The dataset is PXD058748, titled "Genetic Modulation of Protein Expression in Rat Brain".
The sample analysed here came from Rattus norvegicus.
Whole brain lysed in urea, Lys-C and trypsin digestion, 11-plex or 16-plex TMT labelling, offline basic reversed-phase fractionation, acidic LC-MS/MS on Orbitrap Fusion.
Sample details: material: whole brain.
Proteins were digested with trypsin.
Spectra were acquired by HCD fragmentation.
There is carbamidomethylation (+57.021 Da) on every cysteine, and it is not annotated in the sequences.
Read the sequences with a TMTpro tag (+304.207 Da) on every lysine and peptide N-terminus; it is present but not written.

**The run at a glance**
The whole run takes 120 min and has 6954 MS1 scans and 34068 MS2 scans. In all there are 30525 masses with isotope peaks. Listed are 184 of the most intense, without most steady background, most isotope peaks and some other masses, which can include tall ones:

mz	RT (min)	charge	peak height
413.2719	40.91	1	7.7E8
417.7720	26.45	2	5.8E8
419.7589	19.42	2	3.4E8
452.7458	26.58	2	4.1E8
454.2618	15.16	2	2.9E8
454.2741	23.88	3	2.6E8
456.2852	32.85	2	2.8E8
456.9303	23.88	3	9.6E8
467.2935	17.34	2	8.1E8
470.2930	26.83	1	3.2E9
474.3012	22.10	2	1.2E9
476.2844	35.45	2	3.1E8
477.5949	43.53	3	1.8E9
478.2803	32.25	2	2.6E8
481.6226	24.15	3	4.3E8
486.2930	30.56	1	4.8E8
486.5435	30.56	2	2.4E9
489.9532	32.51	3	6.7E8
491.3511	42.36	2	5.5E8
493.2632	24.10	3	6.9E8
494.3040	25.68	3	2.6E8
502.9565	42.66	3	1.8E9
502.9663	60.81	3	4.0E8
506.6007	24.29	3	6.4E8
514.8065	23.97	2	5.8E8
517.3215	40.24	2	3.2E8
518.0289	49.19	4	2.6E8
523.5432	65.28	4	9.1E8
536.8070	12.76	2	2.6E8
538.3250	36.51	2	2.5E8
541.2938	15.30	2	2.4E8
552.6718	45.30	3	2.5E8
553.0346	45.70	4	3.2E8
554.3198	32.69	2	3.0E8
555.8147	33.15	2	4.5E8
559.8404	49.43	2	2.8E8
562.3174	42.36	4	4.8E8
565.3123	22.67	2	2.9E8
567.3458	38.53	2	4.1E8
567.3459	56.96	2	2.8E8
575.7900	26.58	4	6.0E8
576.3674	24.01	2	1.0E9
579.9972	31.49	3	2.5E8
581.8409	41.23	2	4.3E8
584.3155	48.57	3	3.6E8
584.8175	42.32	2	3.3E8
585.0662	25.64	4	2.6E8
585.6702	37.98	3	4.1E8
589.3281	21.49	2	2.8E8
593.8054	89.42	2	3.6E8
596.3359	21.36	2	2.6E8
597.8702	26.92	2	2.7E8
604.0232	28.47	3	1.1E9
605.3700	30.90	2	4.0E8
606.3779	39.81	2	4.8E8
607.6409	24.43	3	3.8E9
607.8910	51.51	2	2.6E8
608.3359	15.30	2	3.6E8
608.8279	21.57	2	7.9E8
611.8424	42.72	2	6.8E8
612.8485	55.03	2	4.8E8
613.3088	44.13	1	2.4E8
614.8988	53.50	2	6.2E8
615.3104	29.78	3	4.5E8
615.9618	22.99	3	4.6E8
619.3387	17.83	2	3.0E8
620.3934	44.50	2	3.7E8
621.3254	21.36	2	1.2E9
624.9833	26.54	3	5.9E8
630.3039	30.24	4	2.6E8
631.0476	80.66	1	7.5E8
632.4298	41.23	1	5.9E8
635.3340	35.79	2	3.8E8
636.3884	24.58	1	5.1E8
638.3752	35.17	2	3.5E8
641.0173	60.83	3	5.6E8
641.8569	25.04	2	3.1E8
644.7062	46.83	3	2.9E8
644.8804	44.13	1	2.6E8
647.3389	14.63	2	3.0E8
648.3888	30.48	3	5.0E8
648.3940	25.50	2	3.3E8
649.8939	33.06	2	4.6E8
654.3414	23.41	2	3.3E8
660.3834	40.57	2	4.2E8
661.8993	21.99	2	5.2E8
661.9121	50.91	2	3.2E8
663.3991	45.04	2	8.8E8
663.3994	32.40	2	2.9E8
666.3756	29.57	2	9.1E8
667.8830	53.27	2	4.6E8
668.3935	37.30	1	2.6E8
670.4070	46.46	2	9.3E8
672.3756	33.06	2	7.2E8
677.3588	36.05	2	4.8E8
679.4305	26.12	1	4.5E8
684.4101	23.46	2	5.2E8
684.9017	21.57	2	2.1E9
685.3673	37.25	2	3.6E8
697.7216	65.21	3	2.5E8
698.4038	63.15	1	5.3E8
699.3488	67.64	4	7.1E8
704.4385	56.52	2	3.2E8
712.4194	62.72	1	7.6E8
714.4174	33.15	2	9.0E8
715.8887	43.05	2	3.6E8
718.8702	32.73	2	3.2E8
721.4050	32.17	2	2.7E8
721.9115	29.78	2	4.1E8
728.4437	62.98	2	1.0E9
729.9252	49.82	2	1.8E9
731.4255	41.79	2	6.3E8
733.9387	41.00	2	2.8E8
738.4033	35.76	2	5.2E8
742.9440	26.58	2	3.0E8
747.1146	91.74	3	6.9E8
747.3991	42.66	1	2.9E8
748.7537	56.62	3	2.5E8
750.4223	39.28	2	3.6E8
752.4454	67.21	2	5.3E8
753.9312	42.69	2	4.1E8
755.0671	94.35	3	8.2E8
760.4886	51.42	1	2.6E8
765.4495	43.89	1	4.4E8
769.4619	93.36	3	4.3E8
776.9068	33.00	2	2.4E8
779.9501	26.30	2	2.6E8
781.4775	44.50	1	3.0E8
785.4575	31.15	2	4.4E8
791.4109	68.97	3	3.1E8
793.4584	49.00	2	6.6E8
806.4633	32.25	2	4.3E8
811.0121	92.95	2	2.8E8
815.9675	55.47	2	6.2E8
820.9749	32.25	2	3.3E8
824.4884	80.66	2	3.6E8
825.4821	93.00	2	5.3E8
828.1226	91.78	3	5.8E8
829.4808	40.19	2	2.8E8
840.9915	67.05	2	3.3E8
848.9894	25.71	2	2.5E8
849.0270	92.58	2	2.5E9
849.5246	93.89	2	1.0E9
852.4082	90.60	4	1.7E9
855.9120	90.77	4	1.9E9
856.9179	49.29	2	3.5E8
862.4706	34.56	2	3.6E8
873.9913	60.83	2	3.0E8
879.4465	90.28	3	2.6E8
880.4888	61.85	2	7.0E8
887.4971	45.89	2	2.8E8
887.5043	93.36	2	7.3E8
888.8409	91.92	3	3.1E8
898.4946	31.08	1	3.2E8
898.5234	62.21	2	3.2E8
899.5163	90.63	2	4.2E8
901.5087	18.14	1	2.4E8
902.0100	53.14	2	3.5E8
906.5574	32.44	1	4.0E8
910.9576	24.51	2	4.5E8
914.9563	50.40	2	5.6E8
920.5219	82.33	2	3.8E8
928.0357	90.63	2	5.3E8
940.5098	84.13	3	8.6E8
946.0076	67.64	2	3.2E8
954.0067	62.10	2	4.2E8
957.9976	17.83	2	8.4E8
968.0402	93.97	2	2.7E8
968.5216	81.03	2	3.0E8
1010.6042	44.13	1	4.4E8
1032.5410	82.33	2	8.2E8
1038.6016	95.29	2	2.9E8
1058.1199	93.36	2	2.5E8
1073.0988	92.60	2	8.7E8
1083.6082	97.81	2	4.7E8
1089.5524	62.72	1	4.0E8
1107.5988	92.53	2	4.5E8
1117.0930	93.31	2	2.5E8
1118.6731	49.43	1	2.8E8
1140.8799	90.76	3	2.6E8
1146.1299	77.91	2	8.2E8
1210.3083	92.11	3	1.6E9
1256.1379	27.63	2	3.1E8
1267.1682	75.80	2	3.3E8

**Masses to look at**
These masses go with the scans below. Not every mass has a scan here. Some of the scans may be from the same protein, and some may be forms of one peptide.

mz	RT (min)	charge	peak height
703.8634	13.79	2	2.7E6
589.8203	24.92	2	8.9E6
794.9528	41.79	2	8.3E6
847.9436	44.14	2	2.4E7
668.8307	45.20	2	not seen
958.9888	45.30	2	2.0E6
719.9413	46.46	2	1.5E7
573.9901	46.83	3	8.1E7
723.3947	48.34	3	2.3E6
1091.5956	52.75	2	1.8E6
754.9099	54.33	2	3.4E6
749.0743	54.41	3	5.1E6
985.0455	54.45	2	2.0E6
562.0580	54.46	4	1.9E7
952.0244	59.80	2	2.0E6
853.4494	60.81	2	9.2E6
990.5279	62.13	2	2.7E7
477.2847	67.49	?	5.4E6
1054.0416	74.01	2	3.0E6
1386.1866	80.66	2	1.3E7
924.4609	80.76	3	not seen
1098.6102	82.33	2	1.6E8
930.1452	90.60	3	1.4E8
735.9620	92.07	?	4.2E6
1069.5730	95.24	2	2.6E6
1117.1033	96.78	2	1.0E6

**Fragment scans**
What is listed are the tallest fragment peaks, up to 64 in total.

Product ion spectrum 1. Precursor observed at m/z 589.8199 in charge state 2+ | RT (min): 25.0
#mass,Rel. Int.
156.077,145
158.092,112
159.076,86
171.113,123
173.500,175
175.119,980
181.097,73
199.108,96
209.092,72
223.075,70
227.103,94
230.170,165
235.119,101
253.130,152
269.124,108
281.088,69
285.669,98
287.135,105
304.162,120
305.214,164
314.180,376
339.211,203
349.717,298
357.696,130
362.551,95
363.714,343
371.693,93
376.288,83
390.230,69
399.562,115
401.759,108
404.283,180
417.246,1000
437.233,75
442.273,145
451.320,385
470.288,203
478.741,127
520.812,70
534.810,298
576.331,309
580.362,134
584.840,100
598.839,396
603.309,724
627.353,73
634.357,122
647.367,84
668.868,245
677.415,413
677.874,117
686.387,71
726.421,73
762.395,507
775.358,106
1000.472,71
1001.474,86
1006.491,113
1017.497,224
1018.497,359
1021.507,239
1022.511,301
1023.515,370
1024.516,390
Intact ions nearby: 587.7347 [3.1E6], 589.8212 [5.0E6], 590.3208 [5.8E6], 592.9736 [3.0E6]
Hits:
1) VGDVEAER | 0.85
From: Cordon-bleu WH2 repeat protein-like 1 (Cobll1, A0ABK0LX00)
Peak annotations:
158.092  y1-17
175.119  y1
287.135  y2-17
304.162  y2
305.214  cleaved tag
376.288  a1
404.283  b1
576.331  b3
603.309  y5
775.358  y7

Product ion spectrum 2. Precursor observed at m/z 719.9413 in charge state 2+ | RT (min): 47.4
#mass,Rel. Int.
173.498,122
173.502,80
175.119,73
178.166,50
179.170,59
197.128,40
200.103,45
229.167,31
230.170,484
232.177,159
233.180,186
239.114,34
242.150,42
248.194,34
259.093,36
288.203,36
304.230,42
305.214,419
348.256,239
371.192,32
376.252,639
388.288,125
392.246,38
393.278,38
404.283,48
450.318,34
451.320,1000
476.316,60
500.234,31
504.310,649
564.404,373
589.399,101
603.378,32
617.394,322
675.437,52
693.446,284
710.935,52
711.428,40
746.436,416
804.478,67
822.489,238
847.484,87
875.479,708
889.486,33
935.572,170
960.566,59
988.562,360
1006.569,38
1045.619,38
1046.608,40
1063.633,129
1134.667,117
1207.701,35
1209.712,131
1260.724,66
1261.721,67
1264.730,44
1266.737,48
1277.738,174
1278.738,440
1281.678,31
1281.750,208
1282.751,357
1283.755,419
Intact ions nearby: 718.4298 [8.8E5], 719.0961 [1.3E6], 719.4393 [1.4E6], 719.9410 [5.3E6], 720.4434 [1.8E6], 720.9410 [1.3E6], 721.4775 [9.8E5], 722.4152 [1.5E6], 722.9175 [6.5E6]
Hits:
1) AQLEEIK | 0.80
2) AQIEELK | 0.15
Mass alone cannot separate the I and L versions.
From: ATP synthase peripheral stalk subunit b, mitochondrial (Atp5pb, P19511) (or a close relative)
Peak annotations (top candidate):
242.150  internal QL
259.093  internal EE
305.214  cleaved tag
348.256  a1
371.192  internal QLE
376.252  b1
451.320  y1
476.316  a2
500.234  internal QLEE
504.310  b2
564.404  y2
589.399  a3
617.394  b3
675.437  y3-18
693.446  y3
710.935  parent-18^2
711.428  parent-17^2
746.436  b4
804.478  y4-18
822.489  y4
847.484  a5
875.479  b5
935.572  y5
960.566  a6
988.562  b6
1045.619  y6-18
1046.608  y6-17
1063.633  y6

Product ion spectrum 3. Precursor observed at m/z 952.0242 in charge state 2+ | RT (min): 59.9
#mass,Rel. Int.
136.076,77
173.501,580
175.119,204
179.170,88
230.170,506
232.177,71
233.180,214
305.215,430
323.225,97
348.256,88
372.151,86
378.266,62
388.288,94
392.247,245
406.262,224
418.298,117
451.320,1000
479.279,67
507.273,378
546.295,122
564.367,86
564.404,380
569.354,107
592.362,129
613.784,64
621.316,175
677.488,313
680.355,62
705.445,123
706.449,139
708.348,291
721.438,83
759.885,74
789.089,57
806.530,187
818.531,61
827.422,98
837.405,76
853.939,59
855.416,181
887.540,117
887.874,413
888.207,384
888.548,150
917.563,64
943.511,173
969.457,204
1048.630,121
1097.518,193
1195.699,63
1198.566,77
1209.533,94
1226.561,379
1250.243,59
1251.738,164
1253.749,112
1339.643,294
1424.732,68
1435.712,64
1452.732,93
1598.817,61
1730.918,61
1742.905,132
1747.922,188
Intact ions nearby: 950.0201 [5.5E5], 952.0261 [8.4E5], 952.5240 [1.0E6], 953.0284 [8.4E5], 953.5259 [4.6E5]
Hits:
1) SDNSFNQELLK | 0.99
From: DENN domain containing 4A (Dennd4a, D4A518)
Peak annotations:
305.215  cleaved tag
372.151  internal NQE
392.247  b1
451.320  y1
479.279  a2
507.273  b2
564.404  y2
621.316  b3
677.488  y3
680.355  a4
708.348  b4
806.530  y4
827.422  a5
837.405  b5-18
855.416  b5
917.563  y5-17
943.511  parent-17^2
969.457  b6
1048.630  y6
1097.518  b7
1195.699  y7
1198.566  a8
1209.533  b8-17
1226.561  b8
1339.643  b9
1424.732  a10
1435.712  b10-17
1452.732  b10

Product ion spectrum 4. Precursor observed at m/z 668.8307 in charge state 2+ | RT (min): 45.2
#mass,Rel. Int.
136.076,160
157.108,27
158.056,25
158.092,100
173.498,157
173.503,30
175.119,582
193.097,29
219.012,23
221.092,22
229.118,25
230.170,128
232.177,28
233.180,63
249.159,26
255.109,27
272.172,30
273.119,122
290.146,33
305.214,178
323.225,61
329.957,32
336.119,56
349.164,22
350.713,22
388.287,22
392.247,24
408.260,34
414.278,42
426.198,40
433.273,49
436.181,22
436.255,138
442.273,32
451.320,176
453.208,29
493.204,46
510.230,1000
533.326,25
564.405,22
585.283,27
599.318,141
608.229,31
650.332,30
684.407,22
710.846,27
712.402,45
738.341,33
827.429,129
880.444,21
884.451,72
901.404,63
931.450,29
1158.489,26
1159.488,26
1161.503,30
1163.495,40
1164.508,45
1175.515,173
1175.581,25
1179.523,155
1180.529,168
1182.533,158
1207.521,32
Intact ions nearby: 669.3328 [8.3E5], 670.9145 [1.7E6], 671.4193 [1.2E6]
Hits:
1) MYLDGYDR | 0.99
From: Acidic leucine-rich nuclear phosphoprotein 32 family member A (Anp32a, P49911)
Peak annotations:
136.076  imm. Y
157.108  y1-18
158.092  y1-17
175.119  y1
193.097  internal GY-28
221.092  internal GY
229.118  internal LD
273.119  y2-17
290.146  y2
305.214  cleaved tag
336.119  internal DGY
408.260  a1
436.181  y3-17
436.255  b1
453.208  y3
493.204  y4-17
510.230  y4
599.318  b2
608.229  y5-17
684.407  a3
712.402  b3
738.341  y6
827.429  b4
884.451  b5
901.404  y7

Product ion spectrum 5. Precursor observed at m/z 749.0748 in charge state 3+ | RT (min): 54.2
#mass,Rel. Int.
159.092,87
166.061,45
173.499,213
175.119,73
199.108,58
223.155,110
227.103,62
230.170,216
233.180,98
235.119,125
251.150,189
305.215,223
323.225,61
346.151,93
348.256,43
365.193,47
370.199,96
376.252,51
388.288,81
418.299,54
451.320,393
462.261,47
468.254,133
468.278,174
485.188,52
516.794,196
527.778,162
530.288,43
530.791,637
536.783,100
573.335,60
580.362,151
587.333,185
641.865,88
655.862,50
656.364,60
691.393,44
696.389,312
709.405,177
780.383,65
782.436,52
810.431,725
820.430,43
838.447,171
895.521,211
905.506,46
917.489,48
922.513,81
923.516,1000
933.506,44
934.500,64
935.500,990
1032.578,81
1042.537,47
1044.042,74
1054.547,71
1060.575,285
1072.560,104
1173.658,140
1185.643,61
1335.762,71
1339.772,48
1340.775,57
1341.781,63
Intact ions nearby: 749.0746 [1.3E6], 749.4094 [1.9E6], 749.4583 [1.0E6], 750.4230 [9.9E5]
Hits:
1) YLDNIHLHPEEEK | 0.99
From: UBX domain protein 6 (Ubxn6, A0A0G2K012)
Peak annotations:
199.108  internal PE-28
223.155  internal IH-28
227.103  internal PE
235.119  internal HP
251.150  internal IH
305.215  cleaved tag
365.193  internal NIH
451.320  y1
468.254  y5^2
468.278  b1
485.188  internal PEEE
527.778  y6-18^2
530.791  b6^2
536.783  y6^2
580.362  y2
587.333  b7^2
655.862  b8^2
656.364  b8^2 isotope
691.393  y3-18
696.389  b3
709.405  y3
782.436  a4
810.431  b4
820.430  y4-18
838.447  y4
895.521  a5
905.506  b5-18
917.489  y5-18
923.516  b5
935.500  y5
1032.578  a6
1054.547  y6-18
1060.575  b6
1072.560  y6
1173.658  b7
1185.643  y7

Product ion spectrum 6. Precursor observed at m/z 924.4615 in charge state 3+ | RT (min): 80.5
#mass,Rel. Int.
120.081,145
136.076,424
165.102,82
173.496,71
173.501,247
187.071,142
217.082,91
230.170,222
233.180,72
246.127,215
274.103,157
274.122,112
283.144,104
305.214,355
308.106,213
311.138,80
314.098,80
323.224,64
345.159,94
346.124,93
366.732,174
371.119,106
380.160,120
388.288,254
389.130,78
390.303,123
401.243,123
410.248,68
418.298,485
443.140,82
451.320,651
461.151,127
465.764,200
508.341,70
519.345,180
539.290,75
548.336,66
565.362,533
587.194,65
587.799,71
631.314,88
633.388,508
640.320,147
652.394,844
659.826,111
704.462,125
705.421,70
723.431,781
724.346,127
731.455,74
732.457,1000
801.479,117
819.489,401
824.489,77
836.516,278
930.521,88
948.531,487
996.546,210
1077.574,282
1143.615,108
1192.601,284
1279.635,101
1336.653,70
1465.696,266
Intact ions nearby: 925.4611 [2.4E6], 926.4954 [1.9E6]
Hits:
1) ITNVSEEDSGEYFCLASNK | 0.99
From: Neurofascin (Nfasc, P97685)
Peak annotations:
120.081  imm. F
136.076  imm. Y
187.071  internal GE
217.082  internal SE
246.127  internal CL-28
274.103  internal SGE
274.122  internal CL
283.144  internal YF-28
305.214  cleaved tag
308.106  internal FC
311.138  internal YF
345.159  internal CLA
346.124  internal SEE
389.130  internal EDSG
390.303  a1
410.248  y5-17^2
418.298  b1
451.320  y1
461.151  internal SEED
519.345  b2
548.336  y2-17
565.362  y2
633.388  b3
652.394  y3
704.462  a4
705.421  y4-18
723.431  y4
732.457  b4
801.479  b5-18
819.489  b5
836.516  y5
930.521  b6-18
948.531  b6
996.546  y6
1077.574  b7
1143.615  y7
1192.601  b8
1279.635  b9
1336.653  b10
1465.696  b11

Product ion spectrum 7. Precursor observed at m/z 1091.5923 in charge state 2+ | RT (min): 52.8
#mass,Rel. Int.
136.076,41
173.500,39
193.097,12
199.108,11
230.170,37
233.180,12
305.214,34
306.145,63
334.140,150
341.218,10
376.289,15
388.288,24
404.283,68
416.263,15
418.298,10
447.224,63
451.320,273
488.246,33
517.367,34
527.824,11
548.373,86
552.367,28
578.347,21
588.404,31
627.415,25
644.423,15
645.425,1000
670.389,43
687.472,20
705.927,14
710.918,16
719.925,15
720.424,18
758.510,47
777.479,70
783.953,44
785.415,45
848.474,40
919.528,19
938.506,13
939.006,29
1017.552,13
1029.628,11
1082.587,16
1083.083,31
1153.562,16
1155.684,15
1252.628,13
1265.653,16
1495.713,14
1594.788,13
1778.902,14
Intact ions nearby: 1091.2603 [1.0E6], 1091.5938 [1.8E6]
Hits:
1) VIAVNEVGSSHPSLPSER | 0.90
From: Neurofascin (Nfasc, P97685)
Peak annotations:
305.214  cleaved tag
376.289  a1
404.283  b1
488.246  y4
517.367  b2
588.404  b3
687.472  b4
785.415  y7
1029.628  b7
1082.587  parent-18^2
1083.083  parent-17^2
1153.562  y11
1252.628  y12
1495.713  y14
1594.788  y15
1778.902  y17

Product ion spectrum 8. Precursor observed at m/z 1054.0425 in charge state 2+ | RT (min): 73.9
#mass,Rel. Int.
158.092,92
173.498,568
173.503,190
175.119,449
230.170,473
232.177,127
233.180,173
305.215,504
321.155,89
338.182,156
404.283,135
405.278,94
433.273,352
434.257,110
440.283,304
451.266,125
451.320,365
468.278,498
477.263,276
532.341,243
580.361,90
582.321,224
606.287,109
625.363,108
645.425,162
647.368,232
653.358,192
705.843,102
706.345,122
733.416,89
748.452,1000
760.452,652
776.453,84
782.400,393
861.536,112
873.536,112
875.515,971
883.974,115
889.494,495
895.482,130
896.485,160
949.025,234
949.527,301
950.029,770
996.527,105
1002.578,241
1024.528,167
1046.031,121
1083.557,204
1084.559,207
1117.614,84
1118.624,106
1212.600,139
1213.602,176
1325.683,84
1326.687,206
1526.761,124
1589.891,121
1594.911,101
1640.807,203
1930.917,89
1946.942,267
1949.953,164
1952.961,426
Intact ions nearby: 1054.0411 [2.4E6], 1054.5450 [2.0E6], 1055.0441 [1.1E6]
Hits:
1) YNAELESGNQFVLYR | 0.99
From: a variant or close relative of T-kininogen 2 (P08932)
Peak annotations:
158.092  y1-17
175.119  y1
305.215  cleaved tag
321.155  y2-17
338.182  y2
440.283  a1
451.266  y3
468.278  b1
582.321  b2
625.363  a3
653.358  b3
782.400  b4
895.482  b5
996.527  y8
1024.528  b6
1083.557  y9
1084.559  y9 isotope
1212.600  y10
1213.602  y10 isotope
1325.683  y11

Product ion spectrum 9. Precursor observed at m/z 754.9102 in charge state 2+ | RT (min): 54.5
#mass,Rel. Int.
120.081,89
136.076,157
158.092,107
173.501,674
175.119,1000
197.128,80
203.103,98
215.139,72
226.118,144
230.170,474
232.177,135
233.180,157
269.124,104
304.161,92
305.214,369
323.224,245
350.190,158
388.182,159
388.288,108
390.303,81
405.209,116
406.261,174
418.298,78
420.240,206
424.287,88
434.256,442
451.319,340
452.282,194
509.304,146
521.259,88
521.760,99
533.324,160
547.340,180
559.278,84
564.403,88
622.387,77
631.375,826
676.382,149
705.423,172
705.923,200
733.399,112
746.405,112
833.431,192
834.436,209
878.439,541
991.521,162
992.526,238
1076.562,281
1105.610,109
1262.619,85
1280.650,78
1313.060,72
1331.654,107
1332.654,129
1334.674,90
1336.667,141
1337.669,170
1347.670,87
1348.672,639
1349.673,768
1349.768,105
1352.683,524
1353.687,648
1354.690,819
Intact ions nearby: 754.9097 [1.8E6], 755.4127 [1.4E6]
Hits:
1) ELESDLITER | 0.99
From: Golgin subfamily A member 4 (Golga4, Q5U4E6)
Peak annotations:
158.092  y1-17
175.119  y1
304.161  y2
305.214  cleaved tag
388.182  y3-17
405.209  y3
406.261  a1
434.256  b1
547.340  b2
631.375  y5
676.382  b3
746.405  y6
833.431  y7
878.439  b5
991.521  b6

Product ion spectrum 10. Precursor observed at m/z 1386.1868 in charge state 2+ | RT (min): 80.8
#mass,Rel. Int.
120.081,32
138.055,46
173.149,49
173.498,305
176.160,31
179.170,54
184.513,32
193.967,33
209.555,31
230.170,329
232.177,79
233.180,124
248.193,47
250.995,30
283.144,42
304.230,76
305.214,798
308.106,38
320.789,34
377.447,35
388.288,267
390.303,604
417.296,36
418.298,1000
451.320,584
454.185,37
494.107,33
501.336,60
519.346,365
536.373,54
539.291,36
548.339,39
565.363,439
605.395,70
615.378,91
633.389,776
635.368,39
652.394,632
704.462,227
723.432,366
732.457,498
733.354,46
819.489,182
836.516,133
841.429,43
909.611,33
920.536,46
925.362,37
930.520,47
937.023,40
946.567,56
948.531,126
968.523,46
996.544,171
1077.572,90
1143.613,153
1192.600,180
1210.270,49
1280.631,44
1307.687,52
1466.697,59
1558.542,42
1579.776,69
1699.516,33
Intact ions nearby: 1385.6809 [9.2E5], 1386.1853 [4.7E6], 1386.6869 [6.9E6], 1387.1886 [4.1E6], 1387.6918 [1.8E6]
The same neutral mass as scan 6, in a different charge state and at about the same time. Shared peaks include that scan's b8, y1, y2, y3, y4, y5, y6 and y7.
Hits:
1) ITNVSEEDSGEYFCLASNK | 0.99
From: Neurofascin (Nfasc, P97685)
Peak annotations:
120.081  imm. F
305.214  cleaved tag
308.106  internal FC
390.303  a1
418.298  b1
451.320  y1
501.336  b2-18
519.346  b2
548.339  y2-17
565.363  y2
605.395  a3
615.378  b3-18
633.389  b3
635.368  y3-17
652.394  y3
704.462  a4
723.432  y4
732.457  b4
819.489  b5
836.516  y5
920.536  a6
930.520  b6-18
948.531  b6
996.544  y6
1077.572  b7
1143.613  y7
1192.600  b8
1579.776  y11

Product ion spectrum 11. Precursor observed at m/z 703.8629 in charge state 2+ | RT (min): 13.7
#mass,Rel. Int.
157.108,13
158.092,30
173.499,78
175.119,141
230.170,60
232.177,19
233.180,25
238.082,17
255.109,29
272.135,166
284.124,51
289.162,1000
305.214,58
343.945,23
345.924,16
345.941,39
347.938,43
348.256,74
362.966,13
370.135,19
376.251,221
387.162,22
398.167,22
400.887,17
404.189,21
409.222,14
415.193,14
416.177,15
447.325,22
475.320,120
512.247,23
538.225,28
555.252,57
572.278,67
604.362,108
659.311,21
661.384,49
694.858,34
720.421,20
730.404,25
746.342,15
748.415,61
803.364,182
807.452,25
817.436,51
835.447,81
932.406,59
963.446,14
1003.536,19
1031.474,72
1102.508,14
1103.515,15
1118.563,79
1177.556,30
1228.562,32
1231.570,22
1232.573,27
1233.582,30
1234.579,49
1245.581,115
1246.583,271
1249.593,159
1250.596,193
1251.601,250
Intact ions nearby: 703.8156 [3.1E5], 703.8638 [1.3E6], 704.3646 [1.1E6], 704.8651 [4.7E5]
Hits:
1) AVEGSSPADNR | 0.99
From: Phosphatidylinositol-3,5-bisphosphate 3-phosphatase MTMR6 (Mtmr6, A0A0G2JXT6)
Peak annotations:
157.108  y1-18
158.092  y1-17
175.119  y1
272.135  y2-17
284.124  internal PAD
289.162  y2
305.214  cleaved tag
348.256  a1
376.251  b1
387.162  y3-17
398.167  internal PADN
404.189  y3
447.325  a2
475.320  b2
555.252  y5-17
572.278  y5
604.362  b3
659.311  y6
661.384  b4
694.858  parent-18^2
720.421  a5
730.404  b5-18
746.342  y7
748.415  b5
803.364  y8
807.452  a6
817.436  b6-18
835.447  b6
932.406  y9
1003.536  b8
1031.474  y10
1118.563  b9

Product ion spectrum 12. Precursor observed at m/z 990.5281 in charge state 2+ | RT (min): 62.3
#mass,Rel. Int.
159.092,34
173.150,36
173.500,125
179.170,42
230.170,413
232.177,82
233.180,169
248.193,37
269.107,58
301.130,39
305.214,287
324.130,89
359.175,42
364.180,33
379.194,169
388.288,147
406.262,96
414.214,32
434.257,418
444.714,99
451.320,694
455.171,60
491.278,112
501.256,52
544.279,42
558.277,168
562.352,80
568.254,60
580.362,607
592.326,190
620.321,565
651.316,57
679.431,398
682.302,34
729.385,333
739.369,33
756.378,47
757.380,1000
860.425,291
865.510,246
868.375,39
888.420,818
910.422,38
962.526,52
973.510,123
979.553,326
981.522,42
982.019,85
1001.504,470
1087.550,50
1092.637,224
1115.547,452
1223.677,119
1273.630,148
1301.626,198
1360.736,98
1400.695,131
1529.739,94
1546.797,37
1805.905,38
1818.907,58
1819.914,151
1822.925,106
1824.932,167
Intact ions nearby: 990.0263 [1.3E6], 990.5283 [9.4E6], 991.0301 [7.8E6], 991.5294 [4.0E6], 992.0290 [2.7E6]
Hits:
1) EGEHMINWVEK | 0.99
From: ATP synthase peripheral stalk subunit b, mitochondrial (Atp5pb, P19511)
Peak annotations:
159.092  imm. W
269.107  internal HM
301.130  internal NW
305.214  cleaved tag
324.130  internal GEH
359.175  internal MIN
406.262  a1
414.214  internal INW
434.257  b1
444.714  b5^2
451.320  y1
455.171  internal GEHM
491.278  b2
501.256  b6^2
558.277  b7^2
562.352  y2-18
580.362  y2
592.326  a3
620.321  b3
651.316  b8^2
679.431  y3
729.385  a4
739.369  b4-18
757.380  b4
860.425  a5
865.510  y4
888.420  b5
962.526  y5-17
973.510  a6
979.553  y5
981.522  parent-18^2
982.019  parent-17^2
1001.504  b6
1087.550  a7
1092.637  y6
1115.547  b7
1223.677  y7
1273.630  a8
1301.626  b8
1360.736  y8
1400.695  b9
1529.739  b10
1546.797  y10

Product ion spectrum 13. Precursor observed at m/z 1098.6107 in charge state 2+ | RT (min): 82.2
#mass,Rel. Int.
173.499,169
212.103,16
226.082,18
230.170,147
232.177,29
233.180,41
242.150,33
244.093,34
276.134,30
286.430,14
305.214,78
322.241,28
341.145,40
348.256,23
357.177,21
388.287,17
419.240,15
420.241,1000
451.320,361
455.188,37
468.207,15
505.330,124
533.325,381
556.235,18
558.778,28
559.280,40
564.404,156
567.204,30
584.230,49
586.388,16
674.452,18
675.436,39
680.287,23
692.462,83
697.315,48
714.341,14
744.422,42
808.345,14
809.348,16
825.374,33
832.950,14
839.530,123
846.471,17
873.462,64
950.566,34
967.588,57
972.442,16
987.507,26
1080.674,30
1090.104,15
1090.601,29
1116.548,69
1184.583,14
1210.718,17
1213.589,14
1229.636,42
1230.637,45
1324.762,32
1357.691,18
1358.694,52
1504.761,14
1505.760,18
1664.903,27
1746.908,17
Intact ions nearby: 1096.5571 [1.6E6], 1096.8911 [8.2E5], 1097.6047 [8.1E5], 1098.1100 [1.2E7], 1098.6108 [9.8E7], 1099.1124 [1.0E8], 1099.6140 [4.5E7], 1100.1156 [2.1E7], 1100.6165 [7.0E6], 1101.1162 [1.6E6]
Hits:
1) DIPNENELQFQIK | 0.99
From: AP-2 complex subunit beta (Ap2b1, P62944)
Peak annotations:
212.103  internal PN
226.082  internal NE-18
242.150  internal LQ
244.093  internal NE
276.134  internal QF
305.214  cleaved tag
341.145  internal PNE
357.177  internal NEL
420.241  b1
451.320  y1
455.188  internal PNEN
505.330  a2
533.325  b2
564.404  y2
584.230  internal PNENE
674.452  y3-18
675.436  y3-17
692.462  y3
697.315  internal PNENEL
744.422  b4
839.530  y4
873.462  b5
950.566  y5-17
967.588  y5
987.507  b6
1080.674  y6
1090.104  parent-17^2
1090.601  parent-17^2 isotope
1116.548  b7
1229.636  b8
1230.637  b8 isotope
1357.691  b9
1504.761  b10
1505.760  b10 isotope

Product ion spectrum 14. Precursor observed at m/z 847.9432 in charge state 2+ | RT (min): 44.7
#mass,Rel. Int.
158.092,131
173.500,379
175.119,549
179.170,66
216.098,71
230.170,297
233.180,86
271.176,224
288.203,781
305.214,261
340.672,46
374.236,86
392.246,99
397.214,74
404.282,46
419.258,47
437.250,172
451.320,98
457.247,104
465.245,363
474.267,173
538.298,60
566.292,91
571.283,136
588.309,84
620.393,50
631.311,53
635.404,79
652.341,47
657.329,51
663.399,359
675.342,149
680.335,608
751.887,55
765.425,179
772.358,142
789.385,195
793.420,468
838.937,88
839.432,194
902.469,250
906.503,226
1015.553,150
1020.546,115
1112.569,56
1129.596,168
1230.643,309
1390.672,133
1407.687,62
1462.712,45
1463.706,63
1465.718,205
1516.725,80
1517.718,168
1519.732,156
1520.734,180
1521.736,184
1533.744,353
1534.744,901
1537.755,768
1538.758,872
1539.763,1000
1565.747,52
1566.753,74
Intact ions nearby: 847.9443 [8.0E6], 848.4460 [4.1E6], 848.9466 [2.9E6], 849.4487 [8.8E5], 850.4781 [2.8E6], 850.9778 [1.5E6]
Hits:
1) CTNILNSNGELR | 0.99
From: Plasma membrane calcium-transporting ATPase 3 (Atp2b3, Q64568)
Peak annotations:
158.092  y1-17
175.119  y1
216.098  internal TN
271.176  y2-17
288.203  y2
305.214  cleaved tag
437.250  a1
465.245  b1
474.267  y4
538.298  a2
566.292  b2
571.283  y5-17
588.309  y5
652.341  a3
657.329  y6-18
675.342  y6
680.335  b3
765.425  a4
772.358  y7-17
789.385  y7
793.420  b4
838.937  parent-18^2
839.432  parent-17^2
902.469  y8
906.503  b5
1015.553  y9
1020.546  b6
1112.569  y10-17
1129.596  y10
1230.643  y11
1407.687  b10

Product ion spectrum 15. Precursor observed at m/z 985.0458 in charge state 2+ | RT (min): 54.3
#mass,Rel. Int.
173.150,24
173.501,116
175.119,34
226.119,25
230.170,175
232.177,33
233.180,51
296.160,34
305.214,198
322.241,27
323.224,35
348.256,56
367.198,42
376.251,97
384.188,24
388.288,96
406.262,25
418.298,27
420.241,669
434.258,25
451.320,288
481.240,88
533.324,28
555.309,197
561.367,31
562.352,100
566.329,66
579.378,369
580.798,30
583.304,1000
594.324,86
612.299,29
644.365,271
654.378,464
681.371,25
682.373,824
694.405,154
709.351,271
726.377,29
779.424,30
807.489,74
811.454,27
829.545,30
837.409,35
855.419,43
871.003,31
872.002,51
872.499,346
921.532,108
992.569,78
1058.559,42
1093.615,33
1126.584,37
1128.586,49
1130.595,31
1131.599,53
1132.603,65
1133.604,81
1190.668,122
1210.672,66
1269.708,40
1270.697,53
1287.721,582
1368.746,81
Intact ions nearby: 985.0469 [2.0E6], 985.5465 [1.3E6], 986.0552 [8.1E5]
Hits:
1) DYVPPTANLDQK | 0.99
From: Staphylococcal nuclease domain-containing protein 1 (Snd1, Q66X93)
Peak annotations:
296.160  internal PPT
305.214  cleaved tag
367.198  internal PPTA
384.188  internal PTAN
420.241  b1
451.320  y1
481.240  internal PPTAN
555.309  a2
561.367  y2-18
562.352  y2-17
579.378  y2
583.304  b2
594.324  internal PPTANL
612.299  internal PTANLD
644.365  y9^2
654.378  a3
682.373  b3
694.405  y3
779.424  b4
807.489  y4
921.532  y5
992.569  y6
1093.615  y7
1190.668  y8
1269.708  y9-18
1270.697  y9-17
1287.721  y9

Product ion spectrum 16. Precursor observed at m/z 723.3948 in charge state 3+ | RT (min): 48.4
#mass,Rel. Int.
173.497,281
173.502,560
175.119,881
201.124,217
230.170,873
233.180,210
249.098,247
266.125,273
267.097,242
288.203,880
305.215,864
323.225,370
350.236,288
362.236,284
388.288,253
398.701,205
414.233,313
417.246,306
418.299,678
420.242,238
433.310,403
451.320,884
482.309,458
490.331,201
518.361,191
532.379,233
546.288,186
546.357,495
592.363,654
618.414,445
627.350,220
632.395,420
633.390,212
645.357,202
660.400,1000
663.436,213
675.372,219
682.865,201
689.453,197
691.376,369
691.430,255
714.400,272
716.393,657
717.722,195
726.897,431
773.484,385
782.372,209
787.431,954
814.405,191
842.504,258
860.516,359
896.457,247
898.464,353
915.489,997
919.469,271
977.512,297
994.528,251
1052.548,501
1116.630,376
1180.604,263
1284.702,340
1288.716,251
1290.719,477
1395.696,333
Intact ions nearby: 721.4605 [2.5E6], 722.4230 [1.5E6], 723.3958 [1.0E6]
Hits:
1) LQNLSQQHQAAVEELR | 0.99
From: Golgin subfamily A member 4 (Golga4, Q5U4E6)
Peak annotations:
175.119  y1
201.124  internal LS
266.125  internal QH
288.203  y2
305.215  cleaved tag
417.246  y3
418.299  b1
518.361  a2
546.288  y4
546.357  b2
627.350  b8^2
645.357  y5
660.400  b3
682.865  b9-17^2
691.376  b9^2
716.393  y6
717.722  parent-17^3
726.897  b10^2
773.484  b4
787.431  y7
842.504  b5-18
860.516  b5
898.464  y8-17
915.489  y8
1052.548  y9
1116.630  b7
1180.604  y10
1395.696  y12

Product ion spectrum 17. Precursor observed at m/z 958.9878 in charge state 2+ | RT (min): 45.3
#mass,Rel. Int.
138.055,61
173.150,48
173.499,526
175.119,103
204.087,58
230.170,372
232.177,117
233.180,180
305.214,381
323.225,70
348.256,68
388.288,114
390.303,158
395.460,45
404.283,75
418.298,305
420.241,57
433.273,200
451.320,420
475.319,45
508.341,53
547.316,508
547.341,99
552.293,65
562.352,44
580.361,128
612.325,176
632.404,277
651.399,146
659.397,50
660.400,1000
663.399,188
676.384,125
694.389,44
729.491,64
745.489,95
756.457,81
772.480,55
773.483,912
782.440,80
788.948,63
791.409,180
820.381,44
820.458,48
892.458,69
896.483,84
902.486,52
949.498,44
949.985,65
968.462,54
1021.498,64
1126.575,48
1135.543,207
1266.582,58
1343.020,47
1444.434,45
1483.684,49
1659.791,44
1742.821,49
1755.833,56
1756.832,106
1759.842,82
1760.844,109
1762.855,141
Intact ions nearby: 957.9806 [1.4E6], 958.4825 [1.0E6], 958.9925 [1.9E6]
Hits:
1) IEEDTENMAEK | 0.99
From: VPS37B subunit of ESCRT-I (Vps37b, A0A8I6ACY9)
Peak annotations:
305.214  cleaved tag
390.303  a1
418.298  b1
451.320  y1
547.341  b2
562.352  y2-18
580.361  y2
651.399  y3
676.384  b3
782.440  y4
791.409  b4
892.458  b5
896.483  y5
949.985  parent-18^2
1021.498  b6
1126.575  y7
1135.543  b7
1266.582  b8

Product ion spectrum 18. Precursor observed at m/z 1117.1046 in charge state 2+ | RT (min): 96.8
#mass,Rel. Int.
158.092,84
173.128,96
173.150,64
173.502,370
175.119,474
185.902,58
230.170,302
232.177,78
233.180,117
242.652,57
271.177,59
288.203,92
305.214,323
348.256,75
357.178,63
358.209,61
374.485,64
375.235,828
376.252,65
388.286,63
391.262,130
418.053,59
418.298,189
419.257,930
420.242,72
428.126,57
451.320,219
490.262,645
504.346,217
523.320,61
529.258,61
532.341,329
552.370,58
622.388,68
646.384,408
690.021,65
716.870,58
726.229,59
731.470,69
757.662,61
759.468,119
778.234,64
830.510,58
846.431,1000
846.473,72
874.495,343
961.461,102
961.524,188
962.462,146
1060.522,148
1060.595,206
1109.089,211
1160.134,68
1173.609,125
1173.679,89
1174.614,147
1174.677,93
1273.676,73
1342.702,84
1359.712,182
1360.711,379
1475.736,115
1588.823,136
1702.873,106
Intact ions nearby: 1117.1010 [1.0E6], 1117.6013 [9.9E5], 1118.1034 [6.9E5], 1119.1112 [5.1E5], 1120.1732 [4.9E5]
Hits:
1) NINLDSVIVDLQDDSLR | 0.99
From: Cytochrome b5 reductase 4 (Cyb5r4, Q68EJ0)
Peak annotations:
158.092  y1-17
175.119  y1
271.177  y2-17
288.203  y2
305.214  cleaved tag
357.178  internal DLQ
358.209  y3-17
375.235  y3
391.262  a1
419.257  b1
490.262  y4
504.346  a2
532.341  b2
646.384  b3
731.470  a4
759.468  b4
846.431  y7
874.495  b5
961.461  y8
961.524  b6
1060.522  y9
1060.595  b7
1173.609  y10
1173.679  b8
1174.614  y10 isotope
1174.677  b8 isotope
1359.712  y12

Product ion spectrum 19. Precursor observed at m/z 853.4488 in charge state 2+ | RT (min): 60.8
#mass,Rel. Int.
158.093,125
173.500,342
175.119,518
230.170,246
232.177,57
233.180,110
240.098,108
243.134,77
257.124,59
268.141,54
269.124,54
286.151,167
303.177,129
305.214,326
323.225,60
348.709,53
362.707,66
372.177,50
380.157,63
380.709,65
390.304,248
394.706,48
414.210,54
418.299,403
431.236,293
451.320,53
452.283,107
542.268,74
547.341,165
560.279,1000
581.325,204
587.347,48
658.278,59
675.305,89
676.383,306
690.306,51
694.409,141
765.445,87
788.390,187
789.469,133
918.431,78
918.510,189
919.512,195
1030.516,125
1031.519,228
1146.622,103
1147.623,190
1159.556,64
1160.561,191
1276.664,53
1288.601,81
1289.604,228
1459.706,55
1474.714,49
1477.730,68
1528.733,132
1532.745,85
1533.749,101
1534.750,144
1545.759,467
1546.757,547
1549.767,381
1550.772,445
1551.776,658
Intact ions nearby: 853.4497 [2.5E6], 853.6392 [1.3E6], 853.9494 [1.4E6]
Hits:
1) LEELELDEQQR | 0.99
From: Dual specificity mitogen-activated protein kinase kinase 1 (Map2k1, Q01986)
Peak annotations:
158.093  y1-17
175.119  y1
243.134  internal EL
257.124  internal QQ
286.151  y2-17
303.177  y2
305.214  cleaved tag
372.177  internal EEL
390.304  a1
414.210  y3-17
418.299  b1
431.236  y3
542.268  y4-18
547.341  b2
560.279  y4
658.278  y5-17
675.305  y5
676.383  b3
788.390  y6
789.469  b4
918.510  b5
919.512  b5 isotope
1030.516  y8
1146.622  b7
1159.556  y9
1288.601  y10

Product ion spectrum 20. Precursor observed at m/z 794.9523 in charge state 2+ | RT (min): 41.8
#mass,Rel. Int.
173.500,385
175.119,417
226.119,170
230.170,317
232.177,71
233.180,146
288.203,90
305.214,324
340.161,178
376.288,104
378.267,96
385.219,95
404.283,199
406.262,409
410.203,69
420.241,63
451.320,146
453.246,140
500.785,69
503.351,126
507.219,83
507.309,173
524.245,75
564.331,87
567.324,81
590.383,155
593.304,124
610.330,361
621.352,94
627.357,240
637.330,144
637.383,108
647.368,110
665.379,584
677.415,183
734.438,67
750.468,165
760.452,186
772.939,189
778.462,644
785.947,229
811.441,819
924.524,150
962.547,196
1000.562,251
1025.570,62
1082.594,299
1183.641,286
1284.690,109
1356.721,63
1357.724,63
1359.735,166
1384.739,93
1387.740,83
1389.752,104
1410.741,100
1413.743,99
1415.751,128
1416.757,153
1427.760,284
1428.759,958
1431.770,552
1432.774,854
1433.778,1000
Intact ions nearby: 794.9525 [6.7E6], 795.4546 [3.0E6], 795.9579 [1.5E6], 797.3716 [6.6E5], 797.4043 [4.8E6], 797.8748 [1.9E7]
Hits:
1) TTGTIPSPQNLR | 0.99
From: MAGUK p55 subfamily member 3 (Mpp3, O88954)
Peak annotations:
175.119  y1
288.203  y2
305.214  cleaved tag
340.161  internal PQN
378.267  a1
385.219  y3-17
406.262  b1
410.203  internal PSPQ
453.246  internal PQNL
507.309  b2
524.245  internal PSPQN
564.331  b3
610.330  y5-17
627.357  y5
637.330  internal PSPQNL
637.383  a4
647.368  b4-18
665.379  b4
750.468  a5
760.452  b5-18
778.462  b5
785.947  parent-18^2
811.441  y7
924.524  y8
962.547  b7
1025.570  y9
1082.594  y10
1183.641  y11

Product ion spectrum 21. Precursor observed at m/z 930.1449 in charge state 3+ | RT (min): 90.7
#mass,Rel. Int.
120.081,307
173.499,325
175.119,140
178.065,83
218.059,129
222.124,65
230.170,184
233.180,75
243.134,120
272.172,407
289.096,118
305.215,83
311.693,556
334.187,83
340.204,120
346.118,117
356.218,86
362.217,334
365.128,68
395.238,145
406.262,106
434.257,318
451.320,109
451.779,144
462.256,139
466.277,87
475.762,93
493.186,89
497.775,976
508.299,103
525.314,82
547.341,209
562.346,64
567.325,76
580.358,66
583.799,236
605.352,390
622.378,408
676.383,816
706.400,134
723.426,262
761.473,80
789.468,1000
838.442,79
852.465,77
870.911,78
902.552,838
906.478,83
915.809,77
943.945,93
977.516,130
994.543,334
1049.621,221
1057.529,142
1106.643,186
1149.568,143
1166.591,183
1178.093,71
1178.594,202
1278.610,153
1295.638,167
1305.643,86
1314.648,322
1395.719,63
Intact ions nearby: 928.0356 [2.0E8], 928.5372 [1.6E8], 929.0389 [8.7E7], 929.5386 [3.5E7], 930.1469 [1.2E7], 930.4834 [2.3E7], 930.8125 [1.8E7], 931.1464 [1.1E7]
Hits:
1) ELELLFGCQVEGDAAETPPRPR | 0.99
From: Dual specificity mitogen-activated protein kinase kinase 1 (Map2k1, Q01986)
Peak annotations:
120.081  imm. F
175.119  y1
218.059  internal GC
243.134  internal LE
272.172  y2
289.096  internal CQ
305.215  cleaved tag
311.693  y5^2
346.118  internal GCQ
356.218  internal LEL
362.217  y6^2
365.128  internal FGC
406.262  a1
434.257  b1
462.256  y8^2
493.186  internal FGCQ
497.775  y9^2
508.299  y4-17
547.341  b2
583.799  y11^2
605.352  y5-17
622.378  y5
676.383  b3
706.400  y6-17
723.426  y6
761.473  a4
789.468  b4
852.465  y7
902.552  b5
906.478  y8-17
943.945  y17^2
977.516  y9-17
994.543  y9
1049.621  b6
1106.643  b7
1149.568  y11-17
1166.591  y11
1178.093  y21^2
1278.610  y12-17
1295.638  y12

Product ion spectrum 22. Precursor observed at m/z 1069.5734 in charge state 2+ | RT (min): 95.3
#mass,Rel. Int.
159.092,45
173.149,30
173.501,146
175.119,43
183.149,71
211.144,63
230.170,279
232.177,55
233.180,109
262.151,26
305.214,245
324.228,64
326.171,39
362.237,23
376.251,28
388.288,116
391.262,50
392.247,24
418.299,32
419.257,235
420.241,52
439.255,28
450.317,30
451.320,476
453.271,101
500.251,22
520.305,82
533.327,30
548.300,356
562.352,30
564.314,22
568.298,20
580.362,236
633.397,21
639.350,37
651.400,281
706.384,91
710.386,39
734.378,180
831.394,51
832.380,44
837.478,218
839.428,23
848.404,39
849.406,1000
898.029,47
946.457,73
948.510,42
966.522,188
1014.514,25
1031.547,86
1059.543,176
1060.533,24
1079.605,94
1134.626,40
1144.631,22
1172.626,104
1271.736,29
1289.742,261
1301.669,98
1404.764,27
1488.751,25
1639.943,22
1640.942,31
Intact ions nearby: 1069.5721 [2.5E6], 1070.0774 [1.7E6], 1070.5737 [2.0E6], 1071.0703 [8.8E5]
Hits:
1) NEWDPIIEWAEK | 0.99
From: ATP synthase mitochondrial F1 complex assembly factor 2 (Atpaf2, A0ABK0LH14)
Peak annotations:
159.092  imm. W
183.149  internal PI-28
211.144  internal PI
305.214  cleaved tag
324.228  internal PII
326.171  internal DPI
391.262  a1
419.257  b1
439.255  internal DPII
451.320  y1
453.271  internal PIIE
500.251  internal IEWA
520.305  a2
548.300  b2
562.352  y2-18
580.362  y2
639.350  internal PIIEW
651.400  y3
706.384  a3
710.386  internal PIIEWA
734.378  b3
831.394  b4-18
832.380  b4-17
837.478  y4
849.406  b4
946.457  b5
948.510  y5-18
966.522  y5
1031.547  a6
1059.543  b6
1079.605  y6
1144.631  a7
1172.626  b7
1271.736  y8-18
1289.742  y8
1301.669  b8
1404.764  y9

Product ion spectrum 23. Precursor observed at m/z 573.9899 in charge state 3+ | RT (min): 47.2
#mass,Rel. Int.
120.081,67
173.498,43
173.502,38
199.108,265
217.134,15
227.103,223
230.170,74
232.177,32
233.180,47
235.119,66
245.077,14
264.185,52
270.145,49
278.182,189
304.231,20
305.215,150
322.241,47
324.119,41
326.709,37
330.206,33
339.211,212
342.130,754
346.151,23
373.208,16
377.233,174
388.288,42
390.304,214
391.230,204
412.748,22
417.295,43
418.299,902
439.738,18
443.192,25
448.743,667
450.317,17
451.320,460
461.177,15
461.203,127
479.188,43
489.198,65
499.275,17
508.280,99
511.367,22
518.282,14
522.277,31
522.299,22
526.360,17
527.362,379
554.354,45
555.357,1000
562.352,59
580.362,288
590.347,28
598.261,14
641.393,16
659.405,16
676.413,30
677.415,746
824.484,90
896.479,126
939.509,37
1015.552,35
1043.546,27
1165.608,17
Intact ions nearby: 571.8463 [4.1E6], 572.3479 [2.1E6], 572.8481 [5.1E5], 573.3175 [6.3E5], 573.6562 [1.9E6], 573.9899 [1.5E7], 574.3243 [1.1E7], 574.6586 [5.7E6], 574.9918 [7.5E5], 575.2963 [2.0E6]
Hits:
1) LHPEDFPEK | 0.99
From: NADH dehydrogenase [ubiquinone] 1 subunit C2 (Ndufc2, A6I691)
Peak annotations:
120.081  imm. F
199.108  internal PE-28
227.103  internal PE
235.119  internal HP
245.077  internal ED
278.182  b2^2
305.215  cleaved tag
324.119  internal PED-18
326.709  b3^2
330.206  y3-18^2
339.211  y3^2
342.130  internal PED
390.304  a1
391.230  b4^2
412.748  y4^2
418.299  b1
439.738  b5-18^2
448.743  b5^2
451.320  y1
479.188  internal HPED
489.198  internal PEDF
522.277  b6^2
527.362  a2
555.357  b2
562.352  y2-18
580.362  y2
659.405  y3-18
677.415  y3
824.484  y4
896.479  b5
939.509  y5
1015.552  a6
1043.546  b6
1165.608  y7

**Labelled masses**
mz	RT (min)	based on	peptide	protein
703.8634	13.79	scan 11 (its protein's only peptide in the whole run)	AVEGSSPADNR	Mtmr6 (rests on one peptide)
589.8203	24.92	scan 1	VGDVEAER	Cobll1
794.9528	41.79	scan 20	TTGTIPSPQNLR	Mpp3
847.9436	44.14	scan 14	CTNILNSNGELR	Atp2b3
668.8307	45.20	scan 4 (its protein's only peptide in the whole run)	MYLDGYDR	Anp32a (rests on one peptide)
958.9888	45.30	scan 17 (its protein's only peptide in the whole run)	IEEDTENMAEK	Vps37b (rests on one peptide)
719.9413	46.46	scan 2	AQLEEIK (I or L uncertain)	Atp5pb (or a close relative)
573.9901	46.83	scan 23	LHPEDFPEK	Ndufc2
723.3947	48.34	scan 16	LQNLSQQHQAAVEELR	Golga4
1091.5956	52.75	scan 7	VIAVNEVGSSHPSLPSER	Nfasc
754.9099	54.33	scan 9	ELESDLITER	Golga4
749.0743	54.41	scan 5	YLDNIHLHPEEEK	Ubxn6
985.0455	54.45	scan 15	DYVPPTANLDQK	Snd1
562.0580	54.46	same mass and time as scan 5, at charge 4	YLDNIHLHPEEEK	Ubxn6
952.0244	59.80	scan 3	SDNSFNQELLK	Dennd4a
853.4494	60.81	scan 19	LEELELDEQQR	Map2k1
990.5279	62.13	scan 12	EGEHMINWVEK	Atp5pb
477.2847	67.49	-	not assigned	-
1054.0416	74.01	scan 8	YNAELESGNQFVLYR	a variant or close relative of T-kininogen 2 (P08932)
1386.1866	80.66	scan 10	ITNVSEEDSGEYFCLASNK	Nfasc
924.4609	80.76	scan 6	ITNVSEEDSGEYFCLASNK	Nfasc
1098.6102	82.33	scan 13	DIPNENELQFQIK	Ap2b1
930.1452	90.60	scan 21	ELELLFGCQVEGDAAETPPRPR	Map2k1
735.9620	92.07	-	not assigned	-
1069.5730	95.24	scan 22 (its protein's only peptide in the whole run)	NEWDPIIEWAEK	Atpaf2 (rests on one peptide)
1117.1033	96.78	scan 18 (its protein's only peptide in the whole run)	NINLDSVIVDLQDDSLR	Cyb5r4 (rests on one peptide)

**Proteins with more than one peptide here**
- Scans 2 and 12: 2 peptides of ATP synthase peripheral stalk subunit b, mitochondrial (Atp5pb, P19511). These scans cover residues 133-139 and 211-221 of its 256 residues. 1 of the peptides could also come from a close relative.
- Scans 6, 7 and 10: 2 peptides of Neurofascin (Nfasc, P97685). These scans cover residues 303-321 and 702-719 of its 1240 residues.
- Scans 9 and 16: 2 peptides of Golgin subfamily A member 4 (Golga4, Q5U4E6). These scans cover residues 677-692 and 1889-1898 of its 2259 residues.
- Scans 19 and 21: 2 peptides of Dual specificity mitogen-activated protein kinase kinase 1 (Map2k1, Q01986). These scans cover residues 37-47 and 270-291 of its 393 residues.